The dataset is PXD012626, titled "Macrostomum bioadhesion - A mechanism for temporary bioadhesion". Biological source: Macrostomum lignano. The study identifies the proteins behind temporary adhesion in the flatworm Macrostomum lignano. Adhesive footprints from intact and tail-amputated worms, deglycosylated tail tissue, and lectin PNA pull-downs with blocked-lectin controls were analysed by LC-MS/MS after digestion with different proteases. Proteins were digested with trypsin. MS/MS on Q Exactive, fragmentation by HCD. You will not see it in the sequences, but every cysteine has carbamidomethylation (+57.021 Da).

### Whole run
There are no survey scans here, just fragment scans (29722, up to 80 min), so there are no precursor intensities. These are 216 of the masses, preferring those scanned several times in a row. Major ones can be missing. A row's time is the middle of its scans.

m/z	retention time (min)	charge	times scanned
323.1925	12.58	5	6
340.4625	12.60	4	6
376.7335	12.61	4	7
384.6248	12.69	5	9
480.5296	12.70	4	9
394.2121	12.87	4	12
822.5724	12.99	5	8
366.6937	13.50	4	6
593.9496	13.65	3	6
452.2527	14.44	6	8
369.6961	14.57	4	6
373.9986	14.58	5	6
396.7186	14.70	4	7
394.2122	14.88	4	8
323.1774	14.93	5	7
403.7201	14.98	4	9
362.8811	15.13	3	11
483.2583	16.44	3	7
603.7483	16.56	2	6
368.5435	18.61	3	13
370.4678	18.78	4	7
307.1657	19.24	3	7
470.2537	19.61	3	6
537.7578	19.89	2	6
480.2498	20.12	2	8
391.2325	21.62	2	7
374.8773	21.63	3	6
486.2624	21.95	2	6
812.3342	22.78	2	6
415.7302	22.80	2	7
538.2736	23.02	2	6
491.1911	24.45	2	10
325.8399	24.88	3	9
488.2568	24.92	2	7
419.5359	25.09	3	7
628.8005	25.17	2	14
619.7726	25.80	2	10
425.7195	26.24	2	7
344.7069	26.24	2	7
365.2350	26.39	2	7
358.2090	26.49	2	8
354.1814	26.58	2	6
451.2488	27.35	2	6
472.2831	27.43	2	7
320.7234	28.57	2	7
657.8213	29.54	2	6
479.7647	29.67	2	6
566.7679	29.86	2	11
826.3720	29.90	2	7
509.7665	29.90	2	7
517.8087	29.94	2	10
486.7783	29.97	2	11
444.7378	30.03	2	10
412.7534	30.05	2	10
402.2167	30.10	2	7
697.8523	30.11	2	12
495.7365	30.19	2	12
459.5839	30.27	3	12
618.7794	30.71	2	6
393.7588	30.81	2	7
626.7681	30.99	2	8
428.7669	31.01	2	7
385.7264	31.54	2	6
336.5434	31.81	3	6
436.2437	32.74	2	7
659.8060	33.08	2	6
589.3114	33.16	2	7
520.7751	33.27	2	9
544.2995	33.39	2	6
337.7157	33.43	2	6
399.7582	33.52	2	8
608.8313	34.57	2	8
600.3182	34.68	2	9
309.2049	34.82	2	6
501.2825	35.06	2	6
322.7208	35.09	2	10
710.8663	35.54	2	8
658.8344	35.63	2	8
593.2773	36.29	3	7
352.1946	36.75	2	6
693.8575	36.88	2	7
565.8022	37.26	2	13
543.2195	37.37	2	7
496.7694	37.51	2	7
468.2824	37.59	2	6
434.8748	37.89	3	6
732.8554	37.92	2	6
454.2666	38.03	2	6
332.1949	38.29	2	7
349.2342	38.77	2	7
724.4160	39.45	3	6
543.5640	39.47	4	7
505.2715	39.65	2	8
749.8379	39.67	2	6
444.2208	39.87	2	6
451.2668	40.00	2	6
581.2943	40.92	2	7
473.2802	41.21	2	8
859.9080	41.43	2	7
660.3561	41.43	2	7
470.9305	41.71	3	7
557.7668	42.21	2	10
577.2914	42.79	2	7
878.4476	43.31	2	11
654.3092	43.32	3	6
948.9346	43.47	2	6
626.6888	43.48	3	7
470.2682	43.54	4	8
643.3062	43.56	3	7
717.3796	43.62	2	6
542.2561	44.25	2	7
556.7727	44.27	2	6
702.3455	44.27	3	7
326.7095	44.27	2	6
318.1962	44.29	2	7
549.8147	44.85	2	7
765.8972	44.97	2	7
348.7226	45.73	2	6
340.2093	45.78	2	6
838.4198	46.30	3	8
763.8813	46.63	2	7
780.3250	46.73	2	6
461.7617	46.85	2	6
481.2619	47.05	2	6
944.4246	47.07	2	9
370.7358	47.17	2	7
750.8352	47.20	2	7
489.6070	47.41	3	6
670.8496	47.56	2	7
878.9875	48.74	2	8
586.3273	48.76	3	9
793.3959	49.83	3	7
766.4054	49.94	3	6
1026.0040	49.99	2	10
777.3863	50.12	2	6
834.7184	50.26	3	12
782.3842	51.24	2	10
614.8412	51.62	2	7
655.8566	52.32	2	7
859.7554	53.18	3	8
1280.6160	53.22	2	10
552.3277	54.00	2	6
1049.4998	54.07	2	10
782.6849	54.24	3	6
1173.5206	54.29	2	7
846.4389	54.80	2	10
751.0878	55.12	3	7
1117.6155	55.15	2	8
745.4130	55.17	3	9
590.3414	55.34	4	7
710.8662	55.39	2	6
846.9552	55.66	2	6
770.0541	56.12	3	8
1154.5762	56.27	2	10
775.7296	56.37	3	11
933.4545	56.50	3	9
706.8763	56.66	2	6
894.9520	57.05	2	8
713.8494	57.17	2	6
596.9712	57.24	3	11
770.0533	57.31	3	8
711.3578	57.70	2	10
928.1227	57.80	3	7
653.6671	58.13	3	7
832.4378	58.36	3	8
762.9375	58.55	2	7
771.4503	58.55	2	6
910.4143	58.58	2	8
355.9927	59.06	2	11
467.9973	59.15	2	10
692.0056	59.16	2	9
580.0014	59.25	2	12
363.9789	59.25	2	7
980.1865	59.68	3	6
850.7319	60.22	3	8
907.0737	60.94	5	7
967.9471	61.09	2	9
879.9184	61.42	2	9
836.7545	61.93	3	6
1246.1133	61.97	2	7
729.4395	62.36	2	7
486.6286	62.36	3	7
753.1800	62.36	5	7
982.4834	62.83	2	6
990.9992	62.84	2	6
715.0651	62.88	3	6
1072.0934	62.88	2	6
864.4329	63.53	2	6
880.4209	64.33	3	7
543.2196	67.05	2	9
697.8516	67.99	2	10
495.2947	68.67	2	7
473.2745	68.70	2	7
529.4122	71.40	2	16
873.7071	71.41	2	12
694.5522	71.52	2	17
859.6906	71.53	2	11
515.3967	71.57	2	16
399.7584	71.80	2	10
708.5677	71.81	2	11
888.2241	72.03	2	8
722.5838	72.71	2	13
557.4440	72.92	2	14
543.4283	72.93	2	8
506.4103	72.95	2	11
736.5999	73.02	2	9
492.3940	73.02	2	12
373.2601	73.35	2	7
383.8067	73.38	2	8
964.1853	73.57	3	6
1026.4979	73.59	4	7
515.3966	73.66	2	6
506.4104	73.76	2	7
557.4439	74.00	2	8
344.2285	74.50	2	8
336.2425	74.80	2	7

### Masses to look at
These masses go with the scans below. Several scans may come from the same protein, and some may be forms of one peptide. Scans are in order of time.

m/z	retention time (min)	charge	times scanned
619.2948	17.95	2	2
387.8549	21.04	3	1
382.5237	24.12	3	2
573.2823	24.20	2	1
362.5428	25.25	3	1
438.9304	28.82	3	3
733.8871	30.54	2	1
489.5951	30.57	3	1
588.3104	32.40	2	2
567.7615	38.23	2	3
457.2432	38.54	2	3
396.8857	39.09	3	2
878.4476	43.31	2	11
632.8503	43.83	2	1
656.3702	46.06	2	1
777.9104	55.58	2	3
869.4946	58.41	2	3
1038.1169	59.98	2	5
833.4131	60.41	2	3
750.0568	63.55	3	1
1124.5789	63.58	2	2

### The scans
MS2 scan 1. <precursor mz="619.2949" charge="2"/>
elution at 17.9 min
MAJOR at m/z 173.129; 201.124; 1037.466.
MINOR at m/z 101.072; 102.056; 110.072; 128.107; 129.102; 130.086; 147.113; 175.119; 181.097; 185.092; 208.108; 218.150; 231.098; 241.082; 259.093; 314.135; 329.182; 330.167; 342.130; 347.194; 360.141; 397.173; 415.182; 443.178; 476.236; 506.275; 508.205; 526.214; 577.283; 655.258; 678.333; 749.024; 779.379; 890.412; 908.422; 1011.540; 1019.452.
Suggested sequence: TVEETTTEEAK [firm, 99%]
Source protein: Uncharacterized protein (BOX15_Mlig024388g1, A0A267EFH4)
Assignments: 102.056 imm. E | 129.102 y1-H2O | 130.086 y1-NH3 | 147.113 y1 | 173.129 a2 | 201.124 b2 | 218.150 y2 | 231.098 int. ET | 241.082 int. EE-H2O | 259.093 int. EE | 329.182 y3-H2O | 330.167 b3 | 342.130 int. EET-H2O | 347.194 y3 | 360.141 int. EET | 476.236 y4 | 577.283 y5 | 678.333 y6 | 779.379 y7 | 890.412 y8-H2O | 908.422 y8 | 1019.452 y9-H2O | 1037.466 y9

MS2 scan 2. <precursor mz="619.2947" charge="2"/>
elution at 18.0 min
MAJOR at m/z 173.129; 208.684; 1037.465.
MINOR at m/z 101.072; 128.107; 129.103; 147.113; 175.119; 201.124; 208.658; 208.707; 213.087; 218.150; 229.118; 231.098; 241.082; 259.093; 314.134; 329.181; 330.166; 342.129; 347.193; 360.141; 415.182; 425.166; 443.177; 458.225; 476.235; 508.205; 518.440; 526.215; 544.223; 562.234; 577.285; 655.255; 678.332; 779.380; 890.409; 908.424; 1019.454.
The same precursor as scan 1 and at about the same time. Recurring here: that scan's y2, y3, y4, y5, y6, y7, y8 and y9.
Suggested sequence: TVEETTTEEAK [firm, 99%]
Source protein: Uncharacterized protein (BOX15_Mlig024388g1, A0A267EFH4)
Assignments: 129.103 y1-H2O | 147.113 y1 | 173.129 a2 | 201.124 b2 | 213.087 int. ET-H2O | 218.150 y2 | 229.118 int. VE | 231.098 int. ET | 241.082 int. EE-H2O | 259.093 int. EE | 329.181 y3-H2O | 330.166 b3 | 342.129 int. EET-H2O | 347.193 y3 | 360.141 int. EET | 458.225 y4-H2O | 476.235 y4 | 577.285 y5 | 678.332 y6 | 779.380 y7 | 890.409 y8-H2O | 908.424 y8 | 1019.454 y9-H2O | 1037.465 y9

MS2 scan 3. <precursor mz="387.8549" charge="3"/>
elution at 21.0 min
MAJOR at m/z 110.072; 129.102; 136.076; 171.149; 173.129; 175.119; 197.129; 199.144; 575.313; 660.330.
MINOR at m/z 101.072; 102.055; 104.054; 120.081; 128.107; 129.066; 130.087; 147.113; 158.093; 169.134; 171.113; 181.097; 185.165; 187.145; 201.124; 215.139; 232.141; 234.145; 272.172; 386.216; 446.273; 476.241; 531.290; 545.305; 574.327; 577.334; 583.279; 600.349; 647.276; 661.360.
Suggested sequence: VTNSLMM[+15.9949]HGR [tentative, 50%] or VTNSLM[+15.9949]MHGR [tentative, 40%]
The doubt is over which residue is modified.
Source protein: Ribosomal_S7 domain-containing protein (A0A1I8GDL2)
Assignments (best match): 104.054 imm. M | 110.072 imm. H | 158.093 y1-NH3 | 173.129 a2 | 175.119 y1 | 201.124 b2 | 232.141 y2 | 583.279 y5-CH4SO | 647.276 y5

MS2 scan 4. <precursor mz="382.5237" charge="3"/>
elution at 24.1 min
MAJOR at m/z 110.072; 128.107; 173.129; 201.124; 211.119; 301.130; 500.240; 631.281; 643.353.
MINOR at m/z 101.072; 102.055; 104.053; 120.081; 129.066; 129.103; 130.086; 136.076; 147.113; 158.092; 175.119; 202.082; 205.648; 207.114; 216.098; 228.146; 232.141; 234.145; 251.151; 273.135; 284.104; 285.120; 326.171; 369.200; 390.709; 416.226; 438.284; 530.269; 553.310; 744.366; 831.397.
Suggested sequence: VTNSLMMHGR [firm, 99%]
Source protein: Ribosomal_S7 domain-containing protein (A0A1I8GDL2)
Assignments: 104.053 imm. M | 110.072 imm. H | 158.092 y1-NH3 | 173.129 a2 | 175.119 y1 | 201.124 b2 | 202.082 int. NS | 216.098 int. TN | 232.141 y2 | 369.200 y3 | 500.240 y4 | 631.281 y5 | 744.366 y6 | 831.397 y7

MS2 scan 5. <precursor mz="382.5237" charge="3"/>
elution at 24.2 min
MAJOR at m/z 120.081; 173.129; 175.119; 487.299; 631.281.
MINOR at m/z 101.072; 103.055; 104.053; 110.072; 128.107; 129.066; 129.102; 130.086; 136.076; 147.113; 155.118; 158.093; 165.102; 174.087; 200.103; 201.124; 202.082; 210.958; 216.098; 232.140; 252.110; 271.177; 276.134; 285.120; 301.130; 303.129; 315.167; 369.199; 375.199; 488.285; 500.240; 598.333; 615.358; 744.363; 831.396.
The same precursor as scan 4 and at about the same time. Shared peaks include that scan's b2, y1, y2, y3, y4, y5, y6 and y7.
Suggested sequence: VTNSLMMHGR [firm, 99%]
Source protein: Ribosomal_S7 domain-containing protein (A0A1I8GDL2)
Assignments: 104.053 imm. M | 110.072 imm. H | 158.093 y1-NH3 | 173.129 a2 | 175.119 y1 | 201.124 b2 | 232.140 y2 | 285.120 int. TNS-H2O | 303.129 int. TNS | 315.167 b3 | 369.199 y3 | 500.240 y4 | 631.281 y5 | 744.363 y6 | 831.396 y7

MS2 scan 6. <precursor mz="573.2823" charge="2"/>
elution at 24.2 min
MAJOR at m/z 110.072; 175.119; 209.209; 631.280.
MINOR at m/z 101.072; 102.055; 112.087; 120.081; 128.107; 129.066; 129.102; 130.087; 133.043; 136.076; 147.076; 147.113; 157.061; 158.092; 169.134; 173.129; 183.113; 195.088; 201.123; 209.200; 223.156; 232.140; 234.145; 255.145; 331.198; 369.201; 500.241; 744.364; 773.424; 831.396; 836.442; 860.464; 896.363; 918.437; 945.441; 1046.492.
Same neutral mass as scan 4, in a different charge state and at about the same time. Recurring here: that scan's b2, y1, y2, y3, y4, y5, y6 and y7.
Suggested sequence: VTNSLMMHGR [firm, 99%]
Source protein: Ribosomal_S7 domain-containing protein (A0A1I8GDL2)
Assignments: 110.072 imm. H | 112.087 imm. R-NH3 | 158.092 y1-NH3 | 173.129 a2 | 175.119 y1 | 183.113 b2-H2O | 195.088 int. HG | 201.123 b2 | 232.140 y2 | 369.201 y3 | 500.241 y4 | 631.280 y5 | 744.364 y6 | 831.396 y7 | 945.441 y8 | 1046.492 y9

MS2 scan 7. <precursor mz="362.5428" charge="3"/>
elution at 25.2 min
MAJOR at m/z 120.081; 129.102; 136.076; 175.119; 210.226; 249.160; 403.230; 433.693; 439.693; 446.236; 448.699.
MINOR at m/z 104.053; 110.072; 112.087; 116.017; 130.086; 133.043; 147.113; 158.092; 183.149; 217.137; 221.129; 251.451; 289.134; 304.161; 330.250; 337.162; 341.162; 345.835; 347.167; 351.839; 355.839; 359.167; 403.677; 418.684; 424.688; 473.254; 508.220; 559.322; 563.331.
Suggested sequence: KALCPIVER [firm, 99%]
Source protein: Ribosomal_S7 domain-containing protein (A0A1I8GDL2)
Assignments: 112.087 imm. R-NH3 | 133.043 imm. C(cam) | 158.092 y1-NH3 | 175.119 y1 | 304.161 y2 | 403.230 y3 | 473.254 b4

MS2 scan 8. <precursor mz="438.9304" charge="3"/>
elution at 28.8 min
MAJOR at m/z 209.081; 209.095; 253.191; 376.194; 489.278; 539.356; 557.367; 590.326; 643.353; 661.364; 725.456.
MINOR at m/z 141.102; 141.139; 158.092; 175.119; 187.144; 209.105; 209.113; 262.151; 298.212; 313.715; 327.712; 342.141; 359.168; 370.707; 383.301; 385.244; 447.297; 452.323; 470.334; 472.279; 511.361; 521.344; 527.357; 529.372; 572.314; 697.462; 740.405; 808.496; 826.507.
Suggested sequence: unidentified

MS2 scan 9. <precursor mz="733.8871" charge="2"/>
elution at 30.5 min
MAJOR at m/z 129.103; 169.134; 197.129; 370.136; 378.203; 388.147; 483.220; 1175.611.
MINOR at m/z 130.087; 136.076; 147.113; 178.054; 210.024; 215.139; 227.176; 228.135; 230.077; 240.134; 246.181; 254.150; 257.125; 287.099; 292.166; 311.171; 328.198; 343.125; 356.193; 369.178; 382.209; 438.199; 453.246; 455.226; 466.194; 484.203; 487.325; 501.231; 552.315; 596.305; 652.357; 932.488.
Suggested sequence: YKGSVDCAVQIVK [good, 90%]
Source protein: ADP/ATP translocase (BOX15_Mlig015634g1, A0A267FYQ0)
Assignments: 129.103 y1-H2O | 130.087 y1-NH3 | 136.076 imm. Y | 147.113 y1 | 246.181 y2 | 292.166 b2 | 487.325 y4 | 652.357 y12^2 | 932.488 y8 | 1175.611 y11

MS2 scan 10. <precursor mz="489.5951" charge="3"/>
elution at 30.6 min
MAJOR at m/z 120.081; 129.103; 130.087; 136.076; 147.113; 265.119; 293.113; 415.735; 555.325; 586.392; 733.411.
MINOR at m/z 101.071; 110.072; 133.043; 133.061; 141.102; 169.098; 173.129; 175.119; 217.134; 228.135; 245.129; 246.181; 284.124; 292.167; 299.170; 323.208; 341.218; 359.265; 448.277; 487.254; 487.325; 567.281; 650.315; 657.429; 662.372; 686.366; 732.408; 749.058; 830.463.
Same neutral mass as scan 9, at another charge and at about the same time. The peaks in common include scan 9's b2, y1, y2 and y4.
Suggested sequence: YKGSVDCAVQIVK [firm, 99%]
Source protein: ADP/ATP translocase (BOX15_Mlig015634g1, A0A267FYQ0)
Assignments: 101.071 imm. Q | 129.103 y1-H2O | 130.087 y1-NH3 | 133.043 imm. C(cam) | 136.076 imm. Y | 147.113 y1 | 246.181 y2 | 292.167 b2 | 299.170 int. AVQ | 341.218 int. VQI | 359.265 y3 | 487.325 y4 | 586.392 y5 | 650.315 b6 | 657.429 y6

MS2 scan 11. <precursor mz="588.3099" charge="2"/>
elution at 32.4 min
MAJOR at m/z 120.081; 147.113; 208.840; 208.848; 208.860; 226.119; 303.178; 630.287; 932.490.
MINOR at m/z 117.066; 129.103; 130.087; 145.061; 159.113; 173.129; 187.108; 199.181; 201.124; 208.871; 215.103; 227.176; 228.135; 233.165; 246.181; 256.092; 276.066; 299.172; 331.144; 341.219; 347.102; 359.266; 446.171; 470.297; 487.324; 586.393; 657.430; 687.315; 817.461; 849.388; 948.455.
Relative to scan 9, the neutral mass is about 291.15 Da lighter. The peaks in common include that scan's y1, y2, y4 and y8.
Suggested sequence: GSVDCAVQIVK [firm, 99%]
Source protein: ADP/ATP translocase (BOX15_Mlig015634g1, A0A267FYQ0)
Assignments: 117.066 a2 | 129.103 y1-H2O | 130.087 y1-NH3 | 145.061 b2 | 147.113 y1 | 226.119 b3-H2O | 246.181 y2 | 299.172 int. AVQ | 331.144 int. CAV | 341.219 int. VQI | 347.102 int. DCA | 359.266 y3 | 446.171 int. VDCA | 470.297 y4-NH3 | 487.324 y4 | 586.393 y5 | 657.430 y6 | 817.461 y7 | 932.490 y8

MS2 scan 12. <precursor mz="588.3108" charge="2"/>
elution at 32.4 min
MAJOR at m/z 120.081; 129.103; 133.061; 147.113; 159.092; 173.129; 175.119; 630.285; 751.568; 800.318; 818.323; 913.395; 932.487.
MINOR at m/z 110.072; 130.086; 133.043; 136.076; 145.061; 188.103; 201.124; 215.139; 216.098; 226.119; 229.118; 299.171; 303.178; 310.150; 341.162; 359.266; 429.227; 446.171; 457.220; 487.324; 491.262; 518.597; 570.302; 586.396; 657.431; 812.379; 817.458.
Same precursor as scan 11 and at about the same time. The peaks in common include scan 11's b2, y1, y3, y4, y5, y6, y7 and y8.
Suggested sequence: GSVDCAVQIVK [firm, 99%]
Source protein: ADP/ATP translocase (BOX15_Mlig015634g1, A0A267FYQ0)
Assignments: 129.103 y1-H2O | 130.086 y1-NH3 | 133.043 imm. C(cam) | 145.061 b2 | 147.113 y1 | 226.119 b3-H2O | 299.171 int. AVQ | 359.266 y3 | 446.171 int. VDCA | 487.324 y4 | 586.396 y5 | 657.431 y6 | 800.318 b8-NH3 | 817.458 y7 | 932.487 y8

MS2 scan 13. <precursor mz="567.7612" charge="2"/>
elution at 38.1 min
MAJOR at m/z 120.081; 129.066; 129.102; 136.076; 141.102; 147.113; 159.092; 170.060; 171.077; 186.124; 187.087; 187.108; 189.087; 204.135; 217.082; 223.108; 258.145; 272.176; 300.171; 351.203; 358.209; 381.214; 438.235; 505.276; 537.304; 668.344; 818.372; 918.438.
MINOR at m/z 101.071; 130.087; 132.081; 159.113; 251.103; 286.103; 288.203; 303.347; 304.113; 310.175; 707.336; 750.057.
Suggested sequence: TDSYMVSFGK [firm, 99%]
Source protein: ADP/ATP translocase (BOX15_Mlig015634g1, A0A267FYQ0)
Assignments: 120.081 imm. F | 129.102 y1-H2O | 130.087 y1-NH3 | 136.076 imm. Y | 147.113 y1 | 186.124 y2-H2O | 187.108 y2-NH3 | 189.087 a2 | 204.135 y2 | 217.082 b2 | 223.108 int. SY-CO | 251.103 int. SY | 286.103 b3-H2O | 304.113 b3 | 351.203 y3 | 438.235 y4 | 537.304 y5 | 668.344 y6 | 918.438 y8

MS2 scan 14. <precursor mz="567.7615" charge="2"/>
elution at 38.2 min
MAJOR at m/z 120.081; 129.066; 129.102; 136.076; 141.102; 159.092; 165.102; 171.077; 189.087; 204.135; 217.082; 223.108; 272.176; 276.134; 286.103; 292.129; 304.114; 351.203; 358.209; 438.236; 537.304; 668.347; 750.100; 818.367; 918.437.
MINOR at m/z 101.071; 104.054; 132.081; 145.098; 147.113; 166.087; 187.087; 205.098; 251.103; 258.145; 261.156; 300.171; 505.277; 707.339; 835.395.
Same precursor as scan 13 and at about the same time. Shared peaks include scan 13's b3, y1, y2, y3, y4, y5, y6 and y8.
Suggested sequence: TDSYMVSFGK [firm, 99%]
Source protein: ADP/ATP translocase (BOX15_Mlig015634g1, A0A267FYQ0)
Assignments: 104.054 imm. M | 120.081 imm. F | 129.102 y1-H2O | 136.076 imm. Y | 147.113 y1 | 189.087 a2 | 204.135 y2 | 205.098 int. FG | 217.082 b2 | 223.108 int. SY-CO | 251.103 int. SY | 286.103 b3-H2O | 292.129 int. SFG | 304.114 b3 | 351.203 y3 | 438.236 y4 | 537.304 y5 | 668.347 y6 | 918.437 y8

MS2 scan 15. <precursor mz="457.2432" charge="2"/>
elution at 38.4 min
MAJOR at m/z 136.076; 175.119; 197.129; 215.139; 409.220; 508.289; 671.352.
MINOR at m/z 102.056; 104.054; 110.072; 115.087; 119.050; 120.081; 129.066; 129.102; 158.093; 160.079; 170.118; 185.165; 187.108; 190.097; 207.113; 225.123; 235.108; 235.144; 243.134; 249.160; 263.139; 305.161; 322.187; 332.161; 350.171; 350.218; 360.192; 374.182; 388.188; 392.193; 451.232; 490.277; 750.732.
Suggested sequence: EIYVSFR [firm, 99%]
Source protein: ADP/ATP translocase (BOX15_Mlig015634g1, A0A267FYQ0)
Assignments: 102.056 a1 | 120.081 imm. F | 136.076 imm. Y | 158.093 y1-NH3 | 175.119 y1 | 187.108 int. VS | 207.113 int. SF-CO | 215.139 a2 | 225.123 b2-H2O | 235.108 int. SF | 235.144 int. YV-CO | 243.134 b2 | 263.139 int. YV | 305.161 y2-NH3 | 322.187 y2 | 332.161 int. YVS-H2O | 350.171 int. YVS | 388.188 b3-H2O | 392.193 y3-NH3 | 409.220 y3 | 490.277 y4-H2O | 508.289 y4 | 671.352 y5

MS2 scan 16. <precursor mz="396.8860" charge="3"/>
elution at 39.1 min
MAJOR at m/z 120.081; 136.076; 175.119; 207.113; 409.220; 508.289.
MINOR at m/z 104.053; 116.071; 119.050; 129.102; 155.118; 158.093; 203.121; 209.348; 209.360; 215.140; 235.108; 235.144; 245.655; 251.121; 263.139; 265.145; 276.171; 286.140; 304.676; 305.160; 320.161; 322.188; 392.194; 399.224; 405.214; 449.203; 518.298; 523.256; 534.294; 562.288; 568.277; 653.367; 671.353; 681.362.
Compared with scan 15, the neutral mass is about 275.16 Da heavier. Recurring here: scan 15's y1, y2, y3, y4 and y5. Moved by the same mass: that scan's b2 to 518.298 (b4 here).
Suggested sequence: FKEIYVSFR [firm, 98%]
Source protein: ADP/ATP translocase (BOX15_Mlig015634g1, A0A267FYQ0)
Assignments: 120.081 imm. F | 136.076 imm. Y | 158.093 y1-NH3 | 175.119 y1 | 207.113 int. SF-CO | 235.108 int. SF | 235.144 int. YV-CO | 263.139 int. YV | 276.171 b2 | 305.160 y2-NH3 | 322.188 y2 | 392.194 y3-NH3 | 405.214 b3 | 409.220 y3 | 508.289 y4 | 518.298 b4 | 534.294 int. KEIY | 653.367 a5 | 671.353 y5 | 681.362 b5

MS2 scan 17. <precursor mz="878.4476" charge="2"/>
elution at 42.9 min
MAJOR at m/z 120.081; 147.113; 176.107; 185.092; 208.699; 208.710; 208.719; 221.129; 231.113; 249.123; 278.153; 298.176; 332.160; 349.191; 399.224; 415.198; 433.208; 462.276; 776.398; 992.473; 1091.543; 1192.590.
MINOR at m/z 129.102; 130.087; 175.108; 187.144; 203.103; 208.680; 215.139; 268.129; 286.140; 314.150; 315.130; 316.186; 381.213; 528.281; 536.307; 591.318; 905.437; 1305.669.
Suggested sequence: none found

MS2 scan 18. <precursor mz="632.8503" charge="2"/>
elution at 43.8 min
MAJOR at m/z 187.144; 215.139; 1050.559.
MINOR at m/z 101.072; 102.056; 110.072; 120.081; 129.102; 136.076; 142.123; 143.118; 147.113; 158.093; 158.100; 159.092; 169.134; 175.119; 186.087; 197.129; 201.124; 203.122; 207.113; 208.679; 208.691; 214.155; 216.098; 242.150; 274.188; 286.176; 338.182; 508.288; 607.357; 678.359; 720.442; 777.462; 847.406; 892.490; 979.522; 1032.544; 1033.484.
Suggested sequence: TLASDGIVGLYR [firm, 99%]
Source protein: ADP/ATP translocase (BOX15_Mlig015634g1, A0A267FYQ0)
Assignments: 136.076 imm. Y | 158.093 y1-NH3 | 175.119 y1 | 187.144 a2 | 197.129 b2-H2O | 215.139 b2 | 286.176 b3 | 338.182 y2 | 508.288 y4 | 607.357 y5 | 720.442 y6 | 777.462 y7 | 892.490 y8 | 979.522 y9 | 1032.544 y10-H2O | 1050.559 y10

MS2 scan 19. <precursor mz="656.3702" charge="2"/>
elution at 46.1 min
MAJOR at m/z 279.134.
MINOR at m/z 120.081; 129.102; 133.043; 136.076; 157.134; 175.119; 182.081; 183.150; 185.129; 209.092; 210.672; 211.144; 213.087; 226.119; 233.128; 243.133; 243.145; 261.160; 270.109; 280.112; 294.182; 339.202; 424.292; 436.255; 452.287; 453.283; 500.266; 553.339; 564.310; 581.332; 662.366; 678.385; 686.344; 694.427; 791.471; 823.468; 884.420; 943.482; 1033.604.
Suggested sequence: NKPQLLEPLPY [good, 95%]
Source protein: Uncharacterized protein (BOX15_Mlig003755g6, A0A267GBK5)
Assignments: 136.076 imm. Y | 182.081 y1 | 183.150 int. PL-CO | 211.144 int. PL | 226.119 b2-NH3 | 243.133 int. LE | 243.145 b2 | 279.134 y2 | 339.202 b6-NH3^2 | 452.287 int. PQLL | 564.310 b5-NH3 | 581.332 int. PQLLE | 678.385 int. PQLLEP | 694.427 b6 | 823.468 b7 | 1033.604 b9

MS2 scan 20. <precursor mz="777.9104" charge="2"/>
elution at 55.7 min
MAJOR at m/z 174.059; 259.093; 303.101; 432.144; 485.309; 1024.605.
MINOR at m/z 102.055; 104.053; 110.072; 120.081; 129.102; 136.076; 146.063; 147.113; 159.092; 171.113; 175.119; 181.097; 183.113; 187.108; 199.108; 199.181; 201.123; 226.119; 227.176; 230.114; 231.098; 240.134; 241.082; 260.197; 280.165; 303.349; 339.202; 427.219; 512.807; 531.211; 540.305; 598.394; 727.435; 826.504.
Suggested sequence: [+42.0106]-MEEVPTVELPQIK [firm, 99%]
Source protein: Ribosomal_S7 domain-containing protein (A0A1I8GDL2)
Assignments: 102.055 imm. E | 104.053 imm. M | 129.102 y1-H2O | 146.063 a1 | 147.113 y1 | 171.113 int. PT-CO | 174.059 b1 | 181.097 int. PT-H2O | 183.113 int. TV-H2O | 199.108 int. PT | 201.123 int. TV | 226.119 int. PQ | 231.098 int. EE-CO | 241.082 int. EE-H2O | 259.093 int. EE | 260.197 y2 | 303.101 b2 | 339.202 int. LPQ | 427.219 int. EVPT | 432.144 b3 | 485.309 y4 | 512.807 y9^2 | 531.211 b4 | 540.305 int. PTVEL | 598.394 y5 | 727.435 y6 | 826.504 y7 | 1024.605 y9

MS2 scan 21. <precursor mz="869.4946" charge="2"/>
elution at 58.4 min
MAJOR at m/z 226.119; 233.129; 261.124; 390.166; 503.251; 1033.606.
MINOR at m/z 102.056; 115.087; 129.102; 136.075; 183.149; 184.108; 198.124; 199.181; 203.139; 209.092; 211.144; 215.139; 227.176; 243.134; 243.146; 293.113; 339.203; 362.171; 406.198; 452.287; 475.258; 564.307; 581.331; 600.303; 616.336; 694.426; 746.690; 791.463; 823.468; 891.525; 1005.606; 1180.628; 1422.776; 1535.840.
Compared with scan 19, this peptide measures about 426.25 Da heavier. Shared peaks include scan 19's b2, b6, b7 and b9.
Suggested sequence: NKPQLLEPLPYELIA [firm, 99%]
Source protein: Uncharacterized protein (BOX15_Mlig003755g6, A0A267GBK5)
Assignments: 102.056 imm. E | 136.075 imm. Y | 203.139 y2 | 226.119 b2-NH3 | 243.146 b2 | 339.203 int. PQL | 390.166 int. PYE | 406.198 int. YEL | 452.287 int. PQLL | 503.251 int. LPYE | 581.331 int. PQLLE | 600.303 int. PLPYE | 616.336 int. PYELI | 694.426 b6 | 823.468 b7 | 1005.606 a9 | 1033.606 b9 | 1422.776 b12 | 1535.840 b13

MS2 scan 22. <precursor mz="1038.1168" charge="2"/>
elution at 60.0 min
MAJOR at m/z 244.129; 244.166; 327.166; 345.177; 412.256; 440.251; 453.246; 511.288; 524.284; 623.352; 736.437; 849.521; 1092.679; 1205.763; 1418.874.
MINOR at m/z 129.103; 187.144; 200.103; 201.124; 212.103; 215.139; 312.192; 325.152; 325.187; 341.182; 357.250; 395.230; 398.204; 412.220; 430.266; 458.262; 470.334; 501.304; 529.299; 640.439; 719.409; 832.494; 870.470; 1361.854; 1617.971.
Suggested sequence: unassigned

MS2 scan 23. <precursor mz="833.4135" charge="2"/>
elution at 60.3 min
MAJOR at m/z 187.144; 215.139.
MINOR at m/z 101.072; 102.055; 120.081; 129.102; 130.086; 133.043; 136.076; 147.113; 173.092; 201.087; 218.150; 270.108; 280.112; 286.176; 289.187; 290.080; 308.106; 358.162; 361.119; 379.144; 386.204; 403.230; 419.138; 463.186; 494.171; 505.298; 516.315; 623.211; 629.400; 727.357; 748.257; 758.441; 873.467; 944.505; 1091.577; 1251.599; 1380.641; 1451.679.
Suggested sequence: TIAECFADELINAAK [firm, 99%]
Source protein: Ribosomal_S7 domain-containing protein (A0A1I8GDL2)
Assignments: 102.055 imm. E | 120.081 imm. F | 129.102 y1-H2O | 130.086 y1-NH3 | 133.043 imm. C(cam) | 147.113 y1 | 173.092 int. AE-CO | 187.144 a2 | 201.087 int. AE | 215.139 b2 | 218.150 y2 | 280.112 int. CF-CO | 286.176 b3 | 289.187 y3 | 290.080 int. EC | 308.106 int. CF | 358.162 int. DEL | 361.119 int. AEC | 379.144 int. CFA | 386.204 y4-NH3 | 403.230 y4 | 463.186 int. FADE | 494.171 int. CFAD | 516.315 y5 | 629.400 y6 | 758.441 y7 | 873.467 y8 | 944.505 y9 | 1091.577 y10 | 1251.599 y11 | 1380.641 y12 | 1451.679 y13

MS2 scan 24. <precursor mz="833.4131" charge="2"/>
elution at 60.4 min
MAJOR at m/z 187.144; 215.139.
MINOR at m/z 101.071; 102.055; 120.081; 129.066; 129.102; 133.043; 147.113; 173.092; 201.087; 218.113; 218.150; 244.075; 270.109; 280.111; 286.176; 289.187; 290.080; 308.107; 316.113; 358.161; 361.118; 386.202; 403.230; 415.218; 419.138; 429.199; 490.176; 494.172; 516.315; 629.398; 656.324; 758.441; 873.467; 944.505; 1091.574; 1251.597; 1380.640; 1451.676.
Same precursor as scan 23 and at about the same time. Recurring here: scan 23's y6, y7, y8, y9, y10, y11, y12 and y13.
Suggested sequence: TIAECFADELINAAK [firm, 99%]
Source protein: Ribosomal_S7 domain-containing protein (A0A1I8GDL2)
Assignments: 102.055 imm. E | 120.081 imm. F | 129.102 y1-H2O | 133.043 imm. C(cam) | 147.113 y1 | 173.092 int. AE-CO | 187.144 a2 | 201.087 int. AE | 215.139 b2 | 218.150 y2 | 280.111 int. CF-CO | 286.176 b3 | 289.187 y3 | 290.080 int. EC | 308.107 int. CF | 316.113 int. ADE | 358.161 int. DEL | 361.118 int. AEC | 386.202 y4-NH3 | 403.230 y4 | 415.218 b4 | 429.199 int. ADEL | 494.172 int. CFAD | 516.315 y5 | 629.398 y6 | 758.441 y7 | 873.467 y8 | 944.505 y9 | 1091.574 y10 | 1251.597 y11 | 1380.640 y12 | 1451.676 y13

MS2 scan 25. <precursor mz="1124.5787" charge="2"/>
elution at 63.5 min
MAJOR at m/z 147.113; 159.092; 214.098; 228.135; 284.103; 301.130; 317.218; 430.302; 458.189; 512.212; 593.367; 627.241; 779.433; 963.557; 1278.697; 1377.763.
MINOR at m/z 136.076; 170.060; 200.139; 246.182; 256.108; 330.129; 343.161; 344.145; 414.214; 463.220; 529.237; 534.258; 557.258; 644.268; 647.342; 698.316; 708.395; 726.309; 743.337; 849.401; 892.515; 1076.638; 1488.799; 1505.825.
Suggested sequence: WNLDDVQVSDIALADYIAVK [firm, 99%]
Source protein: Ribosomal_S7 domain-containing protein (A0A1I8GDL2)
Assignments: 136.076 imm. Y | 147.113 y1 | 159.092 imm. W | 200.139 int. NL-CO | 228.135 int. NL | 246.182 y2 | 284.103 b2-NH3 | 301.130 b2 | 317.218 y3 | 330.129 int. DDV | 343.161 int. NLD | 344.145 int. LDD | 414.214 b3 | 430.302 y4 | 458.189 int. NLDD | 463.220 int. LADY | 512.212 b4-NH3 | 529.237 b4 | 593.367 y5 | 627.241 b5-NH3 | 644.268 b5 | 708.395 y6 | 726.309 b6-NH3 | 743.337 b6 | 779.433 y7 | 892.515 y8 | 963.557 y9 | 1076.638 y10 | 1278.697 y12 | 1377.763 y13 | 1488.799 y14-NH3 | 1505.825 y14

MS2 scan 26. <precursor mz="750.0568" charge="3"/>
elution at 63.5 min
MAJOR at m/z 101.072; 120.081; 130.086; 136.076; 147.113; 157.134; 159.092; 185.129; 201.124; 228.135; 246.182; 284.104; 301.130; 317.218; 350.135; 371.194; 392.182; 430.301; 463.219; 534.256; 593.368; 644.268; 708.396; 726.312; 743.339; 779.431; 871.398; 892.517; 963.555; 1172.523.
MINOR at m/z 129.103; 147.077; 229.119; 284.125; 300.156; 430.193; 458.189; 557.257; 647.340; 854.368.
The same neutral mass as scan 25, in a different charge state and at about the same time. Shared peaks include scan 25's y2, y3, y4, y5, y6, y7, y8 and y9.
Suggested sequence: WNLDDVQVSDIALADYIAVK [firm, 99%]
Source protein: Ribosomal_S7 domain-containing protein (A0A1I8GDL2)
Assignments: 101.072 imm. Q | 129.103 y1-H2O | 130.086 y1-NH3 | 136.076 imm. Y | 147.113 y1 | 157.134 int. IA-CO | 159.092 imm. W | 185.129 int. IA | 201.124 int. LD-CO | 228.135 int. NL | 229.119 int. LD | 246.182 y2 | 284.104 b2-NH3 | 300.156 int. DIA | 301.130 b2 | 317.218 y3 | 350.135 int. ADY | 371.194 int. ALAD | 392.182 int. DYI | 430.193 int. QVSD | 430.301 y4 | 458.189 int. NLDD | 463.219 int. LADY | 593.368 y5 | 644.268 b5 | 708.396 y6 | 726.312 b6-NH3 | 743.339 b6 | 779.431 y7 | 854.368 b7-NH3 | 871.398 b7 | 892.517 y8 | 963.555 y9 | 1172.523 b10

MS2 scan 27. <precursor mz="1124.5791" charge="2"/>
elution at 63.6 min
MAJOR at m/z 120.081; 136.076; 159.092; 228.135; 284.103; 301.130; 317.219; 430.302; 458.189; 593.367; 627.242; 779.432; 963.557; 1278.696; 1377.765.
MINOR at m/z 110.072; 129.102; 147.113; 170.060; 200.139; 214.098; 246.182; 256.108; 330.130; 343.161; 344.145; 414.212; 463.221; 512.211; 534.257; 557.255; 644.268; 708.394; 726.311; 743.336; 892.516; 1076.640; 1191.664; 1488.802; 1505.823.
Same precursor as scan 25 and at about the same time. Shared peaks include scan 25's y6, y7, y8, y9, y10, y12, y13 and y14.
Suggested sequence: WNLDDVQVSDIALADYIAVK [firm, 99%]
Source protein: Ribosomal_S7 domain-containing protein (A0A1I8GDL2)
Assignments: 129.102 y1-H2O | 136.076 imm. Y | 147.113 y1 | 159.092 imm. W | 200.139 int. NL-CO | 228.135 int. NL | 246.182 y2 | 284.103 b2-NH3 | 301.130 b2 | 317.219 y3 | 330.130 int. DDV | 343.161 int. NLD | 344.145 int. LDD | 414.212 b3 | 430.302 y4 | 458.189 int. NLDD | 463.221 int. LADY | 512.211 b4-NH3 | 593.367 y5 | 627.242 b5-NH3 | 644.268 b5 | 708.394 y6 | 726.311 b6-NH3 | 743.336 b6 | 779.432 y7 | 892.516 y8 | 963.557 y9 | 1076.640 y10 | 1191.664 y11 | 1278.696 y12 | 1377.765 y13 | 1488.802 y14-NH3 | 1505.823 y14

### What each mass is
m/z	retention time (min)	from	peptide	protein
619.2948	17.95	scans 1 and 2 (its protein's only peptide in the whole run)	TVEETTTEEAK	Uncharacterized protein (A0A267EFH4) (rests on one peptide)
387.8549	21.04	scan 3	VTNSLMM[+15.9949]HGR (site uncertain)	Ribosomal_S7 domain-containing protein (A0A1I8GDL2)
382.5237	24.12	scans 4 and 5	VTNSLMMHGR	Ribosomal_S7 domain-containing protein (A0A1I8GDL2)
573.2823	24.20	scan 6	VTNSLMMHGR	Ribosomal_S7 domain-containing protein (A0A1I8GDL2)
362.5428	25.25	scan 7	KALCPIVER	Ribosomal_S7 domain-containing protein (A0A1I8GDL2)
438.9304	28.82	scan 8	not assigned	-
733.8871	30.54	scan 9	YKGSVDCAVQIVK	ADP/ATP translocase (A0A267FYQ0)
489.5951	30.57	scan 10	YKGSVDCAVQIVK	ADP/ATP translocase (A0A267FYQ0)
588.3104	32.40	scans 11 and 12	GSVDCAVQIVK	ADP/ATP translocase (A0A267FYQ0)
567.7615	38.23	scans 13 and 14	TDSYMVSFGK	ADP/ATP translocase (A0A267FYQ0)
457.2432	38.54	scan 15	EIYVSFR	ADP/ATP translocase (A0A267FYQ0)
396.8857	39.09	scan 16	FKEIYVSFR	ADP/ATP translocase (A0A267FYQ0)
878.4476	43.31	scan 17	not assigned	-
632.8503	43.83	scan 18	TLASDGIVGLYR	ADP/ATP translocase (A0A267FYQ0)
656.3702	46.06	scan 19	NKPQLLEPLPY	Uncharacterized protein (A0A267GBK5)
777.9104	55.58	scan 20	[+42.0106]-MEEVPTVELPQIK	Ribosomal_S7 domain-containing protein (A0A1I8GDL2)
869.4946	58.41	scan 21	NKPQLLEPLPYELIA	Uncharacterized protein (A0A267GBK5)
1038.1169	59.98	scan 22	not assigned	-
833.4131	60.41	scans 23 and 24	TIAECFADELINAAK	Ribosomal_S7 domain-containing protein (A0A1I8GDL2)
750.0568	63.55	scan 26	WNLDDVQVSDIALADYIAVK	Ribosomal_S7 domain-containing protein (A0A1I8GDL2)
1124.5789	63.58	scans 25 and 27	WNLDDVQVSDIALADYIAVK	Ribosomal_S7 domain-containing protein (A0A1I8GDL2)

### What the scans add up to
- Scans 3, 4, 5, 6, 7, 20, 23, 24, 25, 26 and 27: 5 peptides of Ribosomal_S7 domain-containing protein (A0A1I8GDL2). These scans cover residues 1-13, 18-37, 58-76 and 163-177 of its 395 residues.
- Scans 9, 10, 11, 12, 13, 14, 15, 16 and 18: 6 peptides of ADP/ATP translocase (BOX15_Mlig015634g1, A0A267FYQ0). These scans cover residues 110-119, 171-182, 254-266 and 297-305 of its 312 residues.
- Scans 19 and 21: 2 peptides of Uncharacterized protein (BOX15_Mlig003755g6, A0A267GBK5). These scans cover residues 146-160 of its 160 residues.